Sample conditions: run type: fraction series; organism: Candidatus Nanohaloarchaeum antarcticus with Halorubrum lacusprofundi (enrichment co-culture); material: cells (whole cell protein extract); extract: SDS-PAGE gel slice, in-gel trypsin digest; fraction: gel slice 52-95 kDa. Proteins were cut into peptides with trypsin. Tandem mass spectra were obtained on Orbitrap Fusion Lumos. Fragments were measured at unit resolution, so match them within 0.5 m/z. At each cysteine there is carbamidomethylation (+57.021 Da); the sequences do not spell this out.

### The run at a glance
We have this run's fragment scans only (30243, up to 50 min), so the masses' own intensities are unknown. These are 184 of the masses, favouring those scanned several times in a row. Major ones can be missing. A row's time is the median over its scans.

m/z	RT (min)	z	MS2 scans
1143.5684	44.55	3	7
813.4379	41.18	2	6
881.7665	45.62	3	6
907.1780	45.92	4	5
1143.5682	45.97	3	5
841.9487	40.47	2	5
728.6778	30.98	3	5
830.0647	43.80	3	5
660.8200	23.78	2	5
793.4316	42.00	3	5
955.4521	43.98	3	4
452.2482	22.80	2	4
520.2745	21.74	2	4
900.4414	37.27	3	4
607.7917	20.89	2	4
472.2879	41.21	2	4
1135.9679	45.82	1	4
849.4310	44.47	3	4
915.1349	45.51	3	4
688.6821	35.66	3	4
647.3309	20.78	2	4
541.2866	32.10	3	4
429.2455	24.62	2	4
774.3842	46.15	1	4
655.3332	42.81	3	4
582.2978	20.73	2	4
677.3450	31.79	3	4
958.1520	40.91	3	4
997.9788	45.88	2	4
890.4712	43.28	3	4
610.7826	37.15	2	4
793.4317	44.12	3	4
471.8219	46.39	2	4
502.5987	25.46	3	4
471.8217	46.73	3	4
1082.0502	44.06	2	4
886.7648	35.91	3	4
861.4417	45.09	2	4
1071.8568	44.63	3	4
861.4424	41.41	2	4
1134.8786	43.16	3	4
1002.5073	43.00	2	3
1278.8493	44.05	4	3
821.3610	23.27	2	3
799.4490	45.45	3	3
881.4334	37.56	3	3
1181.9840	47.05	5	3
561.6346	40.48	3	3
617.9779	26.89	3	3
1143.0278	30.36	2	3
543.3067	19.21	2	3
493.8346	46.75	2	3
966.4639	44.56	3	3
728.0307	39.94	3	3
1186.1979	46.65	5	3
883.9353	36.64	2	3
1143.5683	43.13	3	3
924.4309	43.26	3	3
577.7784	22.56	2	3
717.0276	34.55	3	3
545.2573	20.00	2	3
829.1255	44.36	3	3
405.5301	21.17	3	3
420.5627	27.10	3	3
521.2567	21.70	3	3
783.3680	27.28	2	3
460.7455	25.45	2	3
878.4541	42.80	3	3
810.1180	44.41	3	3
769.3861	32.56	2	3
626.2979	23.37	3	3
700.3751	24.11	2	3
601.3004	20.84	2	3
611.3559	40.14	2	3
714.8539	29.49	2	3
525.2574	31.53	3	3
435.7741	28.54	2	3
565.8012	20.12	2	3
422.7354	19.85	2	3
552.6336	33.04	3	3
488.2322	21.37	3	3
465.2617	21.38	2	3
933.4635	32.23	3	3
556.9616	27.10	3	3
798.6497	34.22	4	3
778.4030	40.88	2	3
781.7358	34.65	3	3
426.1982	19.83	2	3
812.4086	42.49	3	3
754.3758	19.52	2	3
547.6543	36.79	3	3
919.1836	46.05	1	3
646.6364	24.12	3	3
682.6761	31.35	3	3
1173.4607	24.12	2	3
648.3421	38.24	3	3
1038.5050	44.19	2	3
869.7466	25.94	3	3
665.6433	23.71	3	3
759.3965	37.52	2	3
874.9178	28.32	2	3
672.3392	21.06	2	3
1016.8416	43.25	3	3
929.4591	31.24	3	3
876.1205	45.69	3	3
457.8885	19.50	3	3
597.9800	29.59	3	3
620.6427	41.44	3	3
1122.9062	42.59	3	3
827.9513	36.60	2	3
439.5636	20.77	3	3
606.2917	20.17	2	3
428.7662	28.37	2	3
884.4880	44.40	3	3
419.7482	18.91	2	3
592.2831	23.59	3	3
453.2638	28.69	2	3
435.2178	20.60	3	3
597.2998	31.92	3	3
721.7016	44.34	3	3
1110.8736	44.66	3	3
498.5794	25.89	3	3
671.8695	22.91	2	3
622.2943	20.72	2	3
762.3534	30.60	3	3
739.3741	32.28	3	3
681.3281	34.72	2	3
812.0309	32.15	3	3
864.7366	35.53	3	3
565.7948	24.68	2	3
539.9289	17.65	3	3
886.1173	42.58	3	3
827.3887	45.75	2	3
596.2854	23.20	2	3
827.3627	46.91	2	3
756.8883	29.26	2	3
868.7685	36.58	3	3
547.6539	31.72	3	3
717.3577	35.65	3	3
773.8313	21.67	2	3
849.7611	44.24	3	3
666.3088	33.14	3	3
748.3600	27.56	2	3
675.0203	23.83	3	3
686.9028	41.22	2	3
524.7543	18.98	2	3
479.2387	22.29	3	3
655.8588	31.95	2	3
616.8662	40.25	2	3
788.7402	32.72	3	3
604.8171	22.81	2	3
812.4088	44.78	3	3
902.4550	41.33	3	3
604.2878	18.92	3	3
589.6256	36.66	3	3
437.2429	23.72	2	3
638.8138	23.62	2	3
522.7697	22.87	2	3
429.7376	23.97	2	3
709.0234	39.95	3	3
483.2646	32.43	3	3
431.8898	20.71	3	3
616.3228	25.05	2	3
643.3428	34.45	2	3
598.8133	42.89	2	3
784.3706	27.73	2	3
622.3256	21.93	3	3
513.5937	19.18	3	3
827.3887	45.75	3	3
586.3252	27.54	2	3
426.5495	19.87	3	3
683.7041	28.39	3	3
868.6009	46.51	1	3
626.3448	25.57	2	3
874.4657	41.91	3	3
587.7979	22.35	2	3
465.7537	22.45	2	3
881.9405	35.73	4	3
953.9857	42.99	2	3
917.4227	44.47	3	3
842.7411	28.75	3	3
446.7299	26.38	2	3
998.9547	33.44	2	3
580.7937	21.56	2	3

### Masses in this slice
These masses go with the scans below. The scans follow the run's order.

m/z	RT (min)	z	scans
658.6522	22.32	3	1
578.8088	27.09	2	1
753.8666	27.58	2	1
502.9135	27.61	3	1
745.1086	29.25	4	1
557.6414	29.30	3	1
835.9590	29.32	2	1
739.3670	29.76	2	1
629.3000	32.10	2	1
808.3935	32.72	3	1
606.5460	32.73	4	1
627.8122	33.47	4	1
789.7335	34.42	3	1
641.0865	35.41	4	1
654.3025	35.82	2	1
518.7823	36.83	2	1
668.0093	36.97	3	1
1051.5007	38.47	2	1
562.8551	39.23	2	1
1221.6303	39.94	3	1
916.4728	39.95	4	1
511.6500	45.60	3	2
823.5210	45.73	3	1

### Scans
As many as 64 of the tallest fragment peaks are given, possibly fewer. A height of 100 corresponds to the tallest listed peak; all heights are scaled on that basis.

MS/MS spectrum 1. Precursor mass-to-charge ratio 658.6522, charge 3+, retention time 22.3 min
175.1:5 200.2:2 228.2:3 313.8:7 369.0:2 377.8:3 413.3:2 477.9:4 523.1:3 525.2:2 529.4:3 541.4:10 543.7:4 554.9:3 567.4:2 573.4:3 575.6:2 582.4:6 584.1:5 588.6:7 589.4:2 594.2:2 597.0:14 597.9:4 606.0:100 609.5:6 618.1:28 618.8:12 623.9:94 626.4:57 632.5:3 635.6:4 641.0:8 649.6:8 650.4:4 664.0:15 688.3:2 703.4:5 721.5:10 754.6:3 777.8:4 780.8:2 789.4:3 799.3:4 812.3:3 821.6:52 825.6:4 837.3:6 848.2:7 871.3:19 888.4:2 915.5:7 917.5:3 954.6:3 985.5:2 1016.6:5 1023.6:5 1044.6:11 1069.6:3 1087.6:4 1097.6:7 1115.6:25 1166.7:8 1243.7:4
Explained peaks: -
Putative peptide: unknown

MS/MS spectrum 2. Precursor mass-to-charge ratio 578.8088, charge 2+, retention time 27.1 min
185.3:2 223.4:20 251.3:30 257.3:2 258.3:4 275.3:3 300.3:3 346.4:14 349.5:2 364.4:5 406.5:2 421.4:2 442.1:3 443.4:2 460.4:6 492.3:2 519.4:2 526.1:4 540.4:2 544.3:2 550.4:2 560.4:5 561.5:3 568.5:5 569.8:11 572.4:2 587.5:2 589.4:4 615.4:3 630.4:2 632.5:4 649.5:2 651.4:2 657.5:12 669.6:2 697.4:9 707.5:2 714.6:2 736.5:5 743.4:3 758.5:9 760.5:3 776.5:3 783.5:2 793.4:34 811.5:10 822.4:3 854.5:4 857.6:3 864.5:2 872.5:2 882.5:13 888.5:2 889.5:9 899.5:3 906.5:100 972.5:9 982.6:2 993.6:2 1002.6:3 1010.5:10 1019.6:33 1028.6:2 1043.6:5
Explained peaks: 275.3 -> y2 +QK, 460.4 -> y4 +NA, 589.4 -> y5 +E, 736.5 -> y6 +F, 793.4 -> y7 +G, 906.5 -> y8 +L, 1019.6 -> y9 +L, 251.3 -> b2 +HL, 364.4 -> b3 +L, 421.4 -> b4 +G, 568.5 -> b5 +F, 697.4 -> b6 +E, 811.5 -> b7 +N, 882.5 -> b8 +A, 1010.5 -> b9 +Q, 258.3 -> y2-NH3, 776.5 -> y7-NH3, 889.5 -> y8-NH3, 1002.6 -> y9-NH3, 550.4 -> b5-H2O, 864.5 -> b8-H2O, 223.4 -> a2, 540.4 -> a5, 854.5 -> a8, 346.4 -> y3 or b3-H2O, 569.8 -> parent-H2O++
Putative peptide: HLLGFENAQK 99%

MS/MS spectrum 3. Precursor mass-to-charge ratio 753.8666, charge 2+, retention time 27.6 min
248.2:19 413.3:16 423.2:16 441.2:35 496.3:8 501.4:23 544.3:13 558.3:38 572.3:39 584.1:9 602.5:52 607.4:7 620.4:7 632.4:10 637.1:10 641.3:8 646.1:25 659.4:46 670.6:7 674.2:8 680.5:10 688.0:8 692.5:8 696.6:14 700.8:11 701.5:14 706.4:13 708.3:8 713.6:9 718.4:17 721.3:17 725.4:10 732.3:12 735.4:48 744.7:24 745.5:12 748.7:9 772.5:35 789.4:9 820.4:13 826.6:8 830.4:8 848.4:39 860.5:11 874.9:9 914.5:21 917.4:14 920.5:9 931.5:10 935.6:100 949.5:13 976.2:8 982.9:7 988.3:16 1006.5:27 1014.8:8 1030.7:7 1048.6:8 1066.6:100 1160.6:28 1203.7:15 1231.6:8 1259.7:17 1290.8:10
Explained peaks: 248.2 -> y2 +TK, 501.4 -> y5 +PGV, 558.3 -> y6 +G, 659.4 -> y7 +T, 772.5 -> y8 +I, 935.6 -> y9 +Y, 1066.6 -> y10 +M, 1203.7 -> y11 +H, 602.5 -> y11++, 1290.8 -> y12 +S, 646.1 -> y12++, 696.6 -> y13++ +T, 441.2 -> b4, 572.3 -> b5 +M, 735.4 -> b6 +Y, 848.4 -> b7 +I, 949.5 -> b8 +T, 1006.5 -> b9 +G, 1160.6 -> b11 +PG, 1259.7 -> b12 +V, 1048.6 -> y10-H2O, 423.2 -> b4-H2O, 830.4 -> b7-H2O, 931.5 -> b8-H2O, 413.3 -> a4, 544.3 -> a5, 820.4 -> a7, 1231.6 -> a12
Putative peptide: DTSHMYITGPGVTK 99%

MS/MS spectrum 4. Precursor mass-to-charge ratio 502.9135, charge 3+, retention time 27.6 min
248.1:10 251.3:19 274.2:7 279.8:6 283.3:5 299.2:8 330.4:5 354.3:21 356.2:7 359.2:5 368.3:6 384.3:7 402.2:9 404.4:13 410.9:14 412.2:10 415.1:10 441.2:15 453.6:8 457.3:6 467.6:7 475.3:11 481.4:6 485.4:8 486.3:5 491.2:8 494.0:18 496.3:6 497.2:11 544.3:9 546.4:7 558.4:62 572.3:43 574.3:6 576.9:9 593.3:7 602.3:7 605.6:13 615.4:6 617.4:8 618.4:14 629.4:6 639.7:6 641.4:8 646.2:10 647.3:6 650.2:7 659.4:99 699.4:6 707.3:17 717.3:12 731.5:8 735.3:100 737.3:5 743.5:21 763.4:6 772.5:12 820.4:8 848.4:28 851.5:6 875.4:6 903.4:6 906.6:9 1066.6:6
Same neutral mass as scan 3, in a different charge state and at about the same time. Shared peaks include that scan's b7, y2, y6, y7, y8, y10, y11++ and y12++.
Explained peaks: 248.1 -> y2 +TK, 404.4 -> y4 +GV, 251.3 -> y5++ +P, 558.4 -> y6 +G, 279.8 -> y6++, 659.4 -> y7 +T, 772.5 -> y8 +I, 1066.6 -> y10 +MY, 602.3 -> y11++ +H, 402.2 -> y11+++, 646.2 -> y12++ +S, 441.2 -> b4, 572.3 -> b5 +M, 735.3 -> b6 +Y, 368.3 -> b6++, 848.4 -> b7 +I, 475.3 -> b8++ +T, 641.4 -> y7-H2O, 717.3 -> b6-H2O, 544.3 -> a5, 707.3 -> a6, 497.2 -> parent-H2O+++
Putative peptide: DTSHMYITGPGVTK 99%

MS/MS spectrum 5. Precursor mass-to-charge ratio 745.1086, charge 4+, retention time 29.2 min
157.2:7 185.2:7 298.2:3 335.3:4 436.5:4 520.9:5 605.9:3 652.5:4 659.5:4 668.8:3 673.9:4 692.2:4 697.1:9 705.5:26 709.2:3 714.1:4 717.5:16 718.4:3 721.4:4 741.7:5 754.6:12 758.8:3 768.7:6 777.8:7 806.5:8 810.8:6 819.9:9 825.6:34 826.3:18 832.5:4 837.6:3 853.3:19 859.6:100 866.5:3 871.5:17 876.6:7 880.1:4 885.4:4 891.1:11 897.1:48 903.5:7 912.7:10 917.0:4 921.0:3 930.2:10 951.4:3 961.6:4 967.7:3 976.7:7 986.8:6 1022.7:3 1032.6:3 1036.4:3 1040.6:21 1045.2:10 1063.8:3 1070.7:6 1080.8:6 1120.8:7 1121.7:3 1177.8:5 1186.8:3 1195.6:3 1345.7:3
Explained peaks: -
Putative peptide: no peptide assigned

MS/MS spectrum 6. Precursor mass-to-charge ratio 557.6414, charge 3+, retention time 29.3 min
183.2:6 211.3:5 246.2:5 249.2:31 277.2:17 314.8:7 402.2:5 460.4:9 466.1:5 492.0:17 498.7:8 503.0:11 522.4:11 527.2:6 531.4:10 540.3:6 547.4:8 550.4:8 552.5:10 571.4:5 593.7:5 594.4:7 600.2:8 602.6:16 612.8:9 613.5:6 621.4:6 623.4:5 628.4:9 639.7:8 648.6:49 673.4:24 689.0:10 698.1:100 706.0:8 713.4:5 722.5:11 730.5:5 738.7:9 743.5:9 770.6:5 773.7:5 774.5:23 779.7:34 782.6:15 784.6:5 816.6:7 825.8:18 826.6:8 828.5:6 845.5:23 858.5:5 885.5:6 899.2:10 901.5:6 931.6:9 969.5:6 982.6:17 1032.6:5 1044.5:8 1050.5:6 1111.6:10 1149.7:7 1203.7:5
Explained peaks: 246.2 -> y2 +VK, 673.4 -> y7, 774.5 -> y8 +T, 845.5 -> y9 +A, 982.6 -> y10 +H, 492.0 -> y10++, 1111.6 -> y11 +E, 612.8 -> y12++ +I, 648.6 -> y13++ +A, 698.1 -> y14++ +V, 779.7 -> y15++ +Y, 277.2 -> b2 +LY, 826.6 -> b7, 713.4 -> b14++, 828.5 -> y9-NH3, 547.4 -> y11-H2O++, 689.0 -> y14-H2O++, 770.6 -> y15-H2O++, 249.2 -> a2
Putative peptide: LYVAIEHATPSGSVVK 99%

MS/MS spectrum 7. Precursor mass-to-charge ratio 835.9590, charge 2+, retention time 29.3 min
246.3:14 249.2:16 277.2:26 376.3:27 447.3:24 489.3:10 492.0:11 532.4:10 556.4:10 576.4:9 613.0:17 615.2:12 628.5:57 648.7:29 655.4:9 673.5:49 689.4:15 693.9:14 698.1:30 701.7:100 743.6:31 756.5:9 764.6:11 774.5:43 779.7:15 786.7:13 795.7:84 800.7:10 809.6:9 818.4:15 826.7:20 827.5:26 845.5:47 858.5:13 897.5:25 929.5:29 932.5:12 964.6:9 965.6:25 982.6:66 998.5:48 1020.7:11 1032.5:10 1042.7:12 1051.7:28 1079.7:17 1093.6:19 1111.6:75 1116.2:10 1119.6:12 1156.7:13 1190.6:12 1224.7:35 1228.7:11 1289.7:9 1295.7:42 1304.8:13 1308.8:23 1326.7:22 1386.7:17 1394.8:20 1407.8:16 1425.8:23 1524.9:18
Same neutral mass as scan 6, at another charge and at about the same time. The peaks in common include scan 6's y9, y10, y10++, y11, y12++, y13++, y14++ and y15++.
Explained peaks: 246.3 -> y2 +VK, 489.3 -> y5 +GSV, 576.4 -> y6 +S, 673.5 -> y7 +P, 774.5 -> y8 +T, 845.5 -> y9 +A, 982.6 -> y10 +H, 492.0 -> y10++, 1111.6 -> y11 +E, 556.4 -> y11++, 1224.7 -> y12 +I, 613.0 -> y12++, 1295.7 -> y13 +A, 648.7 -> y13++, 1394.8 -> y14 +V, 698.1 -> y14++, 779.7 -> y15++ +Y, 277.2 -> b2 +LY, 376.3 -> b3 +V, 447.3 -> b4 +A, 689.4 -> b6 +IE, 897.5 -> b8 +HA, 998.5 -> b9 +T, 1326.7 -> b13, 1425.8 -> b14 +V, 1524.9 -> b15 +V, 655.4 -> y7-H2O, 756.5 -> y8-H2O, 1093.6 -> y11-H2O, 1308.8 -> b13-H2O, 1407.8 -> b14-H2O, 249.2 -> a2, 532.4 -> a5
Putative peptide: LYVAIEHATPSGSVVK 99%

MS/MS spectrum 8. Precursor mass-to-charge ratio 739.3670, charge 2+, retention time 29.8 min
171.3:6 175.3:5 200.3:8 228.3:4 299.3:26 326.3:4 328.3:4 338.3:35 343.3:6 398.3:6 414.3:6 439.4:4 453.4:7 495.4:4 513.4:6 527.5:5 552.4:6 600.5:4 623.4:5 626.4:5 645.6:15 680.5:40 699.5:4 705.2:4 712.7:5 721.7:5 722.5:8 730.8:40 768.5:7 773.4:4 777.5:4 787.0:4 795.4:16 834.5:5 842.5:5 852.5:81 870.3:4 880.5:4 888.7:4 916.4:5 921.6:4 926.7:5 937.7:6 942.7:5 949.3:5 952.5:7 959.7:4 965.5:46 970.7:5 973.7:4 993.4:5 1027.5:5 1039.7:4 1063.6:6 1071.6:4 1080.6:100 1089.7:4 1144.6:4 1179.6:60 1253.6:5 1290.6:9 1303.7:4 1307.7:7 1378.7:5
Explained peaks: 175.3 -> y1 +R, 338.3 -> y2 +Y, 453.4 -> y3 +D, 552.4 -> y4 +V, 623.4 -> y5 +A, 680.5 -> y6 +G, 795.4 -> y7 +D, 852.5 -> y8 +G, 965.5 -> y9 +L, 1080.6 -> y10 +D, 1179.6 -> y11 +V, 1307.7 -> y12 +Q, 1378.7 -> y13 +A, 171.3 -> b2 +VA, 299.3 -> b3 +Q, 398.3 -> b4 +V, 513.4 -> b5 +D, 626.4 -> b6 +L, 926.7 -> b10, 1303.7 -> b13 +VDY, 777.5 -> y7-H2O, 834.5 -> y8-H2O, 1063.6 -> y10-NH3, 1290.6 -> y12-NH3, 645.6 -> y12-H2O++, 495.4 -> b5-H2O, 730.8 -> parent-H2O++
Putative peptide: VAQVDLGDGAVDYR 99%

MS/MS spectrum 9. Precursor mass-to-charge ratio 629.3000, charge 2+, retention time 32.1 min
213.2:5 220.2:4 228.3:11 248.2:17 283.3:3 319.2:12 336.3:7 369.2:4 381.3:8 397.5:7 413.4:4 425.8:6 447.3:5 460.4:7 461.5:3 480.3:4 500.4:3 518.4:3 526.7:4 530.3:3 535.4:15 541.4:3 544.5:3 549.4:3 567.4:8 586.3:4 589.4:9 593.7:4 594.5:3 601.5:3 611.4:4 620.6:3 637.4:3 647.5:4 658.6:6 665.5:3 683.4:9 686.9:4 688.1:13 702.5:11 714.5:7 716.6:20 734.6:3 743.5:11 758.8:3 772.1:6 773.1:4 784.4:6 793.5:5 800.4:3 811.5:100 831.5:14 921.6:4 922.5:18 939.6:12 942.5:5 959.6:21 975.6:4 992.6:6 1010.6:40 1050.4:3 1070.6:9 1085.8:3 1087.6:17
Explained peaks: 381.3 -> y3 +SFK, 480.3 -> y4 +V, 567.4 -> y5 +S, 714.5 -> y6 +F, 811.5 -> y7 +P, 939.6 -> y8 +Q, 1010.6 -> y9 +A, 248.2 -> b2 +SC, 319.2 -> b3 +A, 447.3 -> b4 +Q, 549.4 -> y5-H2O, 793.5 -> y7-H2O, 921.6 -> y8-H2O, 922.5 -> y8-NH3, 992.6 -> y9-H2O, 220.2 -> a2
Putative peptide: SCAQPFSVSFK 99%

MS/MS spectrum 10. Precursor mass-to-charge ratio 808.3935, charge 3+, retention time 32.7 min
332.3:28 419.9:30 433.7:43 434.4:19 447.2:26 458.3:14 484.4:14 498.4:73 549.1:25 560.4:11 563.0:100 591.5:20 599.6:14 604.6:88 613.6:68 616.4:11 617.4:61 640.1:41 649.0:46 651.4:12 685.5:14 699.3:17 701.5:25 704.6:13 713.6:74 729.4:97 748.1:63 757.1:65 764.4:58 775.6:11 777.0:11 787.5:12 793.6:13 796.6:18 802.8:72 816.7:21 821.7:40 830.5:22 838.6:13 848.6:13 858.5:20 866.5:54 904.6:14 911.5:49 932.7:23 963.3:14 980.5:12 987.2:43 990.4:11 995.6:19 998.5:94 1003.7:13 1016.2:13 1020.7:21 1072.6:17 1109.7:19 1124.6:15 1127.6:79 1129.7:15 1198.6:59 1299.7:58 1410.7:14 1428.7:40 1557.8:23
Explained peaks: 332.3 -> y4, 447.2 -> y5 +D, 560.4 -> y6 +I, 617.4 -> y7 +G, 764.4 -> y8 +F, 911.5 -> y9 +F, 998.5 -> y10 +S, 1127.6 -> y11 +E, 1198.6 -> y12 +A, 599.6 -> y12++, 1299.7 -> y13 +T, 1428.7 -> y14 +E, 1557.8 -> y15 +E, 904.6 -> y17++ +IH, 1003.7 -> y19++ +PT, 616.4 -> b5, 729.4 -> b6 +I, 866.5 -> b7 +H, 433.7 -> b7++, 995.6 -> b8 +E, 498.4 -> b8++, 1124.6 -> b9 +E, 563.0 -> b9++, 613.6 -> b10++ +T, 649.0 -> b11++ +A, 713.6 -> b12++ +E, 757.1 -> b13++ +S, 830.5 -> b14++ +F, 932.7 -> b16++ +FG, 1410.7 -> y14-H2O, 1072.6 -> y20-H2O++, 640.1 -> b11-H2O++, 704.6 -> b12-H2O++, 748.1 -> b13-H2O++, 701.5 -> a6
Putative peptide: NFRPTIHEETAESFFGIDGGAK 99%

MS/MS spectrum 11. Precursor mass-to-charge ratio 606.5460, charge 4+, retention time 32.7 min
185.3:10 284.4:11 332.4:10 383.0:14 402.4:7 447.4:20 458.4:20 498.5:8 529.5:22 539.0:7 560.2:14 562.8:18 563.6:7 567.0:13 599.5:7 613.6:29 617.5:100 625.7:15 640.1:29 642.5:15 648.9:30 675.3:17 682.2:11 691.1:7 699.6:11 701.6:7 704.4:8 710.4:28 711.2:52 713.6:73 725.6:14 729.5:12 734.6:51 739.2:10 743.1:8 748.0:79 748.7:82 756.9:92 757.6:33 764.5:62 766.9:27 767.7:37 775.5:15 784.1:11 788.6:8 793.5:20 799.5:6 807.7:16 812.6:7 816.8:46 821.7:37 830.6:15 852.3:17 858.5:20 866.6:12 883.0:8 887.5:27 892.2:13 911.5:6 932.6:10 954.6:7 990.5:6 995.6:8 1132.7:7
The same neutral mass as scan 10, at another charge and at about the same time. The peaks in common include scan 10's b14++, b16++, y4, y5, y6, y7, y8 and y9.
Explained peaks: 332.4 -> y4, 447.4 -> y5 +D, 560.2 -> y6 +I, 617.5 -> y7 +G, 764.5 -> y8 +F, 383.0 -> y8++, 911.5 -> y9 +F, 729.5 -> b6, 866.6 -> b7 +H, 995.6 -> b8 +E, 498.5 -> b8++, 562.8 -> b9++ +E, 613.6 -> b10++ +T, 648.9 -> b11++ +A, 713.6 -> b12++ +E, 756.9 -> b13++ +S, 830.6 -> b14++ +F, 932.6 -> b16++ +FG, 640.1 -> b11-H2O++, 704.4 -> b12-H2O++, 748.0 -> b13-H2O++, 821.7 -> b14-H2O++, 701.6 -> a6
Putative peptide: NFRPTIHEETAESFFGIDGGAK 99%

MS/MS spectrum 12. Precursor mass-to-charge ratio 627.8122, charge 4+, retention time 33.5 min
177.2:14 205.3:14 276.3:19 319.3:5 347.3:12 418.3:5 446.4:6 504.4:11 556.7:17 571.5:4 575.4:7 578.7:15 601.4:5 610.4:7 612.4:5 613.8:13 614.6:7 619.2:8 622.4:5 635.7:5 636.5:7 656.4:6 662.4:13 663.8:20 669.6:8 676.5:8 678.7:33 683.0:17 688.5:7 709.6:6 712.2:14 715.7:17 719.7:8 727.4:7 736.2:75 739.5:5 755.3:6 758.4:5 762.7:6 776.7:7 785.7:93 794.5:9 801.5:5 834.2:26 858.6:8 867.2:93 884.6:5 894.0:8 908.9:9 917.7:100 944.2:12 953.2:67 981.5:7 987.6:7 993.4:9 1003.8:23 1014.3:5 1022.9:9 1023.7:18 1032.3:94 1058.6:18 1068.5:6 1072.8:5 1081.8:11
Explained peaks: 636.5 -> y5, 613.8 -> y10++, 678.7 -> y11++ +E, 736.2 -> y12++ +D, 785.7 -> y13++ +V, 867.2 -> y14++ +Y, 917.7 -> y15++ +T, 953.2 -> y16++ +A, 1003.8 -> y17++ +T, 1032.3 -> y18++ +G, 1081.8 -> y19++ +V, 205.3 -> b2 +GF, 276.3 -> b3 +A, 347.3 -> b4 +A, 446.4 -> b5 +V, 794.5 -> b16++, 944.2 -> y16-H2O++, 758.4 -> b9-H2O, 177.2 -> a2, 578.7 -> y14+++ or y9++, 669.6 -> y17+++ or y11-H2O++
Putative peptide: GFAAVGTATYVDEAFSREPIHNR 99%

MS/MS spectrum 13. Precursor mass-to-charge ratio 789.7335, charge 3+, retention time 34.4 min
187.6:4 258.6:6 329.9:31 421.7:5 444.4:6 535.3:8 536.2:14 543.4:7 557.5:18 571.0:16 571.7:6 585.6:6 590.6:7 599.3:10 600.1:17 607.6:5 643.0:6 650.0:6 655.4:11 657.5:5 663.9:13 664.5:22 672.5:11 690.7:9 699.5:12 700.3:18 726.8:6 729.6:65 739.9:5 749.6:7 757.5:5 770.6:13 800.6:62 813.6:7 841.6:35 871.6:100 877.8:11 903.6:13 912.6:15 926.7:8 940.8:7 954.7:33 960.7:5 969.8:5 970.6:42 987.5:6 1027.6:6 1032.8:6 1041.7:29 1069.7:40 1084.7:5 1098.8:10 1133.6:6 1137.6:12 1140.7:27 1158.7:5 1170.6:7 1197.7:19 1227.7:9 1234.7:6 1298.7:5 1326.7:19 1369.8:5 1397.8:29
Explained peaks: 444.4 -> y4, 557.5 -> y5 +I, 672.5 -> y6 +D, 729.6 -> y7 +G, 800.6 -> y8 +A, 871.6 -> y9 +A, 970.6 -> y10 +V, 1170.6 -> y12 +EA, 1227.7 -> y13 +G, 1298.7 -> y14 +A, 650.0 -> y14++, 657.5 -> b7, 770.6 -> b8 +L, 841.6 -> b9 +A, 954.7 -> b10 +L, 1069.7 -> b11 +D, 535.3 -> b11++, 1140.7 -> b12 +A, 571.0 -> b12++, 1197.7 -> b13 +G, 599.3 -> b13++, 1326.7 -> b14 +E, 663.9 -> b14++, 1397.8 -> b15 +A, 699.5 -> b15++, 1032.8 -> y22-H2O++, 690.7 -> b15-H2O++, 813.6 -> a9
Putative peptide: DLGGRGTLALDAGEAVAAGDIDGPR 99%

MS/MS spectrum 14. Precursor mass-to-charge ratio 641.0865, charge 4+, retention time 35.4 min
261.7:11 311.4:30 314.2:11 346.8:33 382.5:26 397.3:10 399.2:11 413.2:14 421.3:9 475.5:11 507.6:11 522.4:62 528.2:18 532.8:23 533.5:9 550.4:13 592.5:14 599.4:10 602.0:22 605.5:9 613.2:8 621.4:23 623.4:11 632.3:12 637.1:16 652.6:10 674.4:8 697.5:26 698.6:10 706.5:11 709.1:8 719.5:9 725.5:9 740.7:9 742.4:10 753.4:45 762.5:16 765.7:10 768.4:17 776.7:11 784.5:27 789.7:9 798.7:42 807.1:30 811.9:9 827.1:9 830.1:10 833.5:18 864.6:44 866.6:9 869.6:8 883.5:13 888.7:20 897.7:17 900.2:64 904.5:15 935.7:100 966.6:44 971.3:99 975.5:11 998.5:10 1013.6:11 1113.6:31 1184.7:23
Explained peaks: 421.3 -> y3 +VFR, 550.4 -> y4 +E, 697.5 -> y5 +F, 768.4 -> y6 +A, 869.6 -> y7 +T, 966.6 -> y8 +P, 725.5 -> y12++, 807.1 -> y13++ +Y, 864.6 -> y14++ +D, 900.2 -> y15++ +A, 935.7 -> y16++ +A, 971.3 -> y17++ +A, 522.4 -> b4, 261.7 -> b4++, 621.4 -> b5 +V, 311.4 -> b5++, 346.8 -> b6++ +A, 382.5 -> b7++ +A, 475.5 -> b9++ +AD, 798.7 -> b14++, 897.7 -> b16++ +PT, 789.7 -> b14-H2O++, 888.7 -> b16-H2O++, 698.6 -> y5 isotope
Putative peptide: VREHVAAADYLRVDPTAFEVFR 99%

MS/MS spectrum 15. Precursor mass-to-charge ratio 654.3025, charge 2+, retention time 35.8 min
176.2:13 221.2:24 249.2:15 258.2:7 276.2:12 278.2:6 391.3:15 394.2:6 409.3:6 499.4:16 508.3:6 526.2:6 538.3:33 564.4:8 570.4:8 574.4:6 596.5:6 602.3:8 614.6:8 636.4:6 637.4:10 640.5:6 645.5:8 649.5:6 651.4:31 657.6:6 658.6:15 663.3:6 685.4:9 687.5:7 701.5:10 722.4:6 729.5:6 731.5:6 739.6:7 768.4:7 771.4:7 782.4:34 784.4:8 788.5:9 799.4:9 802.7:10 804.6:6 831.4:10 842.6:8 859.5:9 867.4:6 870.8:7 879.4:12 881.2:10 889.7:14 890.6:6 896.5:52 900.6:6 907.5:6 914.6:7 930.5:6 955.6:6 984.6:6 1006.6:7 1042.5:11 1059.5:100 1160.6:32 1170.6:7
Explained peaks: 276.2 -> y2 +EK, 391.3 -> y3 +D, 538.3 -> y4 +F, 651.4 -> y5 +L, 782.4 -> y6 +M, 896.5 -> y7 +N, 1059.5 -> y8 +Y, 1160.6 -> y9 +T, 249.2 -> b2 +FT, 526.2 -> b4 +YN, 258.2 -> y2-H2O, 879.4 -> y7-NH3, 1042.5 -> y8-NH3, 394.2 -> b3-H2O, 508.3 -> b4-H2O, 900.6 -> b7-NH3, 221.2 -> a2, 645.5 -> parent-H2O++
Putative peptide: FTYNMLFDEK 99%

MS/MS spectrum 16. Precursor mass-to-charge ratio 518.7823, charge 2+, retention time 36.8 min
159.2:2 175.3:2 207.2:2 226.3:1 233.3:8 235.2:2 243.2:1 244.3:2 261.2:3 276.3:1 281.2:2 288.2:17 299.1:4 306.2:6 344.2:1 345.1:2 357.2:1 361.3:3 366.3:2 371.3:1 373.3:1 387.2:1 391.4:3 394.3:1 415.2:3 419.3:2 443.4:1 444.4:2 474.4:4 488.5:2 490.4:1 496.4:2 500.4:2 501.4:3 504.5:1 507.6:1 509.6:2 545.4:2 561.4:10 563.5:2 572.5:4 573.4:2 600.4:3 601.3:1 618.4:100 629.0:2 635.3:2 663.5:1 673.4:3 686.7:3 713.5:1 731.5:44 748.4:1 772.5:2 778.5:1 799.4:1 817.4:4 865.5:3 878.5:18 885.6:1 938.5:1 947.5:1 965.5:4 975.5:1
Explained peaks: 361.3 -> y2 +WR, 474.4 -> y3 +L, 561.4 -> y4 +S, 281.2 -> y4++, 618.4 -> y5 +G, 731.5 -> y6 +I, 878.5 -> y7 +F, 965.5 -> y8 +S, 306.2 -> b3 +ASF, 600.4 -> y5-H2O, 288.2 -> b3-H2O, 545.4 -> b6-H2O, 391.4 -> a4, 601.3 -> y5-H2O isotope
Putative peptide: ASFIGSLWR 99%

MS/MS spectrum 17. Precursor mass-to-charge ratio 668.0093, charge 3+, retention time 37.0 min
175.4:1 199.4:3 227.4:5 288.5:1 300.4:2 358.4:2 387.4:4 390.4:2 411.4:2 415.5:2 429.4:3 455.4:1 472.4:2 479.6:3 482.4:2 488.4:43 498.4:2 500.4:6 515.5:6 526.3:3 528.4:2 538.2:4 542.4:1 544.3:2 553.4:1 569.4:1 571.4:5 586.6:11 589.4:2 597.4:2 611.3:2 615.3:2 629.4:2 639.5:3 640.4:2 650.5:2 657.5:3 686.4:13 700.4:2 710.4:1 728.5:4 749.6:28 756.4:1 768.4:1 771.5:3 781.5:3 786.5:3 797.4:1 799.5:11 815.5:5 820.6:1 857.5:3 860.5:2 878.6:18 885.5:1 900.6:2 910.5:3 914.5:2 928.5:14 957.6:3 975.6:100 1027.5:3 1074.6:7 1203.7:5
Explained peaks: 387.4 -> y3 +VIR, 515.5 -> y4 +Q, 586.6 -> y5 +A, 749.6 -> y6 +Y, 878.6 -> y7 +E, 975.6 -> y8 +P, 488.4 -> y8++, 1074.6 -> y9 +V, 538.2 -> y9++, 1203.7 -> y10 +E, 500.4 -> b5, 571.4 -> b6 +A, 686.4 -> b7 +D, 799.5 -> b8 +I, 928.5 -> b9 +E, 1027.5 -> b10 +V, 914.5 -> b17++, 781.5 -> b8-H2O, 472.4 -> a5, 771.5 -> a8
Putative peptide: AAEDLADIEVPEYAQVIR 99%

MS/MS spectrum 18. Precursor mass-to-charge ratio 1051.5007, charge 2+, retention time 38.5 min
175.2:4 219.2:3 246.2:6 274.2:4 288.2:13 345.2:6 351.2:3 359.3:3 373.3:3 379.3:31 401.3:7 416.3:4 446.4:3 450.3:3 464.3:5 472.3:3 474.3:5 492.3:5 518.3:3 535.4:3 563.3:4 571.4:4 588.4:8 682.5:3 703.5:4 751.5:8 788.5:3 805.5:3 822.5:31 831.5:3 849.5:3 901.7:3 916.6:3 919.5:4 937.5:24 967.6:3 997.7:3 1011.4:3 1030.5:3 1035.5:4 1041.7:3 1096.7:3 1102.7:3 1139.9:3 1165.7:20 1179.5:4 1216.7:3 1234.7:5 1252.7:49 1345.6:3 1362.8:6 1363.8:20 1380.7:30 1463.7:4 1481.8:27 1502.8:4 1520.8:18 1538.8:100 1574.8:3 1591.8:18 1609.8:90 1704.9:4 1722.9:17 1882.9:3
Explained peaks: 175.2 -> y1 +R, 288.2 -> y2 +I, 588.4 -> y4 +NW, 751.5 -> y5 +Y, 822.5 -> y6 +A, 937.5 -> y7 +D, 1165.7 -> y9 +LD, 1252.7 -> y10 +S, 1380.7 -> y11 +Q, 1481.8 -> y12 +T, 1538.8 -> y13 +G, 1609.8 -> y14 +A, 1722.9 -> y15 +I, 1882.9 -> y16 +C, 219.2 -> b2 +FA, 379.3 -> b3 +C, 492.3 -> b4 +I, 563.3 -> b5 +A, 849.5 -> b8 +GTQ, 571.4 -> y4-NH3, 1035.5 -> y8-NH3, 1234.7 -> y10-H2O, 1362.8 -> y11-H2O, 1363.8 -> y11-NH3, 1463.7 -> y12-H2O, 1520.8 -> y13-H2O, 1591.8 -> y14-H2O, 1704.9 -> y15-H2O, 703.5 -> b7-H2O, 831.5 -> b8-H2O, 351.2 -> a3, 464.3 -> a4, 535.4 -> a5
Putative peptide: FACIAGTQSLDDAYNWIR via the M+1 peak 99%

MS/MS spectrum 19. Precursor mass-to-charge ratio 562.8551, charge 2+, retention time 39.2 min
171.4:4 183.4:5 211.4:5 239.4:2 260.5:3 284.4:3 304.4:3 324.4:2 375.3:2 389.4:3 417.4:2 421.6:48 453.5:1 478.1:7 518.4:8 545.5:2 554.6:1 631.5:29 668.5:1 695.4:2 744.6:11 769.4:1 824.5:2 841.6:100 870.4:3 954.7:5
Explained peaks: 389.4 -> y3 +ITR, 518.4 -> y4 +E, 631.5 -> y5 +I, 744.6 -> y6 +I, 841.6 -> y7 +P, 421.6 -> y7++, 954.7 -> y8 +L, 478.1 -> y8++, 171.4 -> b2 +GL, 284.4 -> b3 +L
Putative peptide: GLLPIIEITR 99%

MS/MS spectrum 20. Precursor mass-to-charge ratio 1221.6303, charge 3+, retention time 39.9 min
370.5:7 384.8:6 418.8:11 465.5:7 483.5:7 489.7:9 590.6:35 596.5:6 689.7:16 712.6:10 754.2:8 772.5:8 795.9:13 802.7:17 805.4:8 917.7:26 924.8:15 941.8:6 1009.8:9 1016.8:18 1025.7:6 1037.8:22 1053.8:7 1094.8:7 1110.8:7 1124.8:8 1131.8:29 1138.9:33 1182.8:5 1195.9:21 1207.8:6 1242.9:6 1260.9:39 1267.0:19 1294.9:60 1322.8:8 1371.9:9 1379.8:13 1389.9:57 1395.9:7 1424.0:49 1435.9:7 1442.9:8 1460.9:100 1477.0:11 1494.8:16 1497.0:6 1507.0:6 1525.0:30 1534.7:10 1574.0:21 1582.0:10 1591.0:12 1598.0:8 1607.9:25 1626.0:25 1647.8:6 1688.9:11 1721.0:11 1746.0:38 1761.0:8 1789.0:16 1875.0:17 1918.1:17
Explained peaks: 489.7 -> y5, 590.6 -> y6 +T, 689.7 -> y7 +V, 802.7 -> y8 +L, 917.7 -> y9 +D, 1016.8 -> y10 +V, 1131.8 -> y11 +D, 1260.9 -> y12 +E, 1389.9 -> y13 +E, 1460.9 -> y14 +A, 1574.0 -> y15 +I, 1688.9 -> y16 +D, 1746.0 -> y17 +G, 1875.0 -> y18 +E, 1477.0 -> y28++, 1534.7 -> y29++ +D, 1591.0 -> y30++ +L, 1647.8 -> y31++ +L, 370.5 -> b4, 483.5 -> b5 +L, 596.5 -> b6 +L, 924.8 -> b9 +DGR, 1037.8 -> b10 +I, 1138.9 -> b11 +T, 1195.9 -> b12 +G, 1294.9 -> b13 +V, 1424.0 -> b14 +E, 712.6 -> b14++, 1525.0 -> b15 +T, 1626.0 -> b16 +T, 1789.0 -> b17 +Y, 1918.1 -> b18 +E, 1242.9 -> y12-H2O, 1371.9 -> y13-H2O, 1442.9 -> y14-H2O, 1582.0 -> y30-H2O++, 465.5 -> b5-H2O, 1507.0 -> b15-H2O, 1009.8 -> a10, 1110.8 -> a11, 1395.9 -> a14, 1497.0 -> a15, 1267.0 -> b24++ or a13
Putative peptide: VAAQLLDGRITGVETTYEGDIAEEDVDLVTASALK 99%

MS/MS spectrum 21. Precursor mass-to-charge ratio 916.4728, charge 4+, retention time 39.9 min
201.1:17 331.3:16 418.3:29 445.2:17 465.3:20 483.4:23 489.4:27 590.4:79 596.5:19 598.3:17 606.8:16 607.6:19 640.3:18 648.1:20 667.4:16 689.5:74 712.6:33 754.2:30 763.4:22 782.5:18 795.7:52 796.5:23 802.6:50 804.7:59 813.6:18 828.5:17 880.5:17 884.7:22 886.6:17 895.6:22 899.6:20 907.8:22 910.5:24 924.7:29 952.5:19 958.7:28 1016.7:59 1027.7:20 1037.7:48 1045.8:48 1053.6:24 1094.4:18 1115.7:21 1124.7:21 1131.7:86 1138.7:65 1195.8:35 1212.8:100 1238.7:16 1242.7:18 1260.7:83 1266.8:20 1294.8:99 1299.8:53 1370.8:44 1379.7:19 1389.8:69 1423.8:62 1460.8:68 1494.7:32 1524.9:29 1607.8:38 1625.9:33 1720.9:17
Same neutral mass as scan 20, in a different charge state and at about the same time. Shared peaks include that scan's y6, y7, y8, y10, y11, y12, y13 and y14.
Explained peaks: 331.3 -> y3 +ALK, 418.3 -> y4 +S, 489.4 -> y5 +A, 590.4 -> y6 +T, 689.5 -> y7 +V, 802.6 -> y8 +L, 1016.7 -> y10 +VD, 1131.7 -> y11 +D, 1260.7 -> y12 +E, 1389.8 -> y13 +E, 1460.8 -> y14 +A, 483.4 -> b5, 596.5 -> b6 +L, 924.7 -> b9 +DGR, 1037.7 -> b10 +I, 1138.7 -> b11 +T, 1195.8 -> b12 +G, 598.3 -> b12++, 1294.8 -> b13 +V, 648.1 -> b13++, 1423.8 -> b14 +E, 712.6 -> b14++, 1524.9 -> b15 +T, 1625.9 -> b16 +T, 813.6 -> b16++, 1045.8 -> b20++, 899.6 -> y9-H2O, 1242.7 -> y12-H2O, 465.3 -> b5-H2O, 1266.8 -> b24++ or a13
Putative peptide: VAAQLLDGRITGVETTYEGDIAEEDVDLVTASALK 99%

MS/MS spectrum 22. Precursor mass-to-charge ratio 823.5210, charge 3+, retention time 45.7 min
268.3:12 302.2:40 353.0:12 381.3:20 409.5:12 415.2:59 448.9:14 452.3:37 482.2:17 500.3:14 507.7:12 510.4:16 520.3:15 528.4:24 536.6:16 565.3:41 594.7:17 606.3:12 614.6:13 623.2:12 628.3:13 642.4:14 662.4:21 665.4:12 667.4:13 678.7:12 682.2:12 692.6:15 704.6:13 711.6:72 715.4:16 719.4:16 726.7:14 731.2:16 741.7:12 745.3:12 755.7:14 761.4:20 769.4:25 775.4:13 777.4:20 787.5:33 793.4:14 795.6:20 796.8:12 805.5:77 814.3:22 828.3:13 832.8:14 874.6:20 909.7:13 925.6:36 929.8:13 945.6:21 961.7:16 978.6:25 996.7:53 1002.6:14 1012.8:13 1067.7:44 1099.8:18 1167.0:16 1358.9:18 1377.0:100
Explained peaks: 711.6 -> y7, 925.6 -> y9 +TL, 996.7 -> y10 +A, 1067.7 -> y11 +A, 1377.0 -> y14 +PLV, 302.2 -> b3 +SDV, 415.2 -> b4 +L, 528.4 -> b5 +L, 795.6 -> b8 +PVA, 1358.9 -> y14-H2O, 510.4 -> b5-H2O, 692.6 -> b14-H2O++, 814.3 -> b17-H2O++, 796.8 -> b8 isotope
Putative peptide: SDVLLPVAIALPLVAATLPIALGLK 99%

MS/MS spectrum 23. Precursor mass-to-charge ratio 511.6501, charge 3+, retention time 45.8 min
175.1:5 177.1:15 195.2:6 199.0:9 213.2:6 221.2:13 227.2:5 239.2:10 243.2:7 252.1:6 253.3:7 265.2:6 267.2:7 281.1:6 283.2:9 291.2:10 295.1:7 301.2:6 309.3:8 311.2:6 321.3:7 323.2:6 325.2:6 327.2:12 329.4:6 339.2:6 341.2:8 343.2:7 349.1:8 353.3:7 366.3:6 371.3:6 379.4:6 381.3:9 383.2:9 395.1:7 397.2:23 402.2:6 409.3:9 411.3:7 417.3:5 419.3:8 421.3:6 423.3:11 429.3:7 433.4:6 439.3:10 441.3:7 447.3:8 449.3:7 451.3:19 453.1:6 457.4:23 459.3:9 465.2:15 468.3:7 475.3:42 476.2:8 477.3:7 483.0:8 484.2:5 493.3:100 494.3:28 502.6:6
Explained peaks: -
Putative peptide: no reliable match

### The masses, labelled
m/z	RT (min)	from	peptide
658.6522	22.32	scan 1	unlabelled
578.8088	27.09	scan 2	HLLGFENAQK
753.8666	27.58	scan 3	DTSHMYITGPGVTK
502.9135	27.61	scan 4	DTSHMYITGPGVTK
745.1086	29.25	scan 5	unlabelled
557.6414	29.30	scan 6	LYVAIEHATPSGSVVK
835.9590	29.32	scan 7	LYVAIEHATPSGSVVK
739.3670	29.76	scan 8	VAQVDLGDGAVDYR
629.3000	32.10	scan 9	SCAQPFSVSFK
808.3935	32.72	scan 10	NFRPTIHEETAESFFGIDGGAK
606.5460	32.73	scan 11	NFRPTIHEETAESFFGIDGGAK
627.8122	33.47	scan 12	GFAAVGTATYVDEAFSREPIHNR
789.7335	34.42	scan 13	DLGGRGTLALDAGEAVAAGDIDGPR
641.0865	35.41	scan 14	VREHVAAADYLRVDPTAFEVFR
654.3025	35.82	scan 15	FTYNMLFDEK
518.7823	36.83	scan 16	ASFIGSLWR
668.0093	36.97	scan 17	AAEDLADIEVPEYAQVIR
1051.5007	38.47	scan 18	FACIAGTQSLDDAYNWIR via the M+1 peak
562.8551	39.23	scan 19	GLLPIIEITR
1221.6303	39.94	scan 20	VAAQLLDGRITGVETTYEGDIAEEDVDLVTASALK
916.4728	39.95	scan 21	VAAQLLDGRITGVETTYEGDIAEEDVDLVTASALK
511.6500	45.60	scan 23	unlabelled
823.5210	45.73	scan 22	SDVLLPVAIALPLVAATLPIALGLK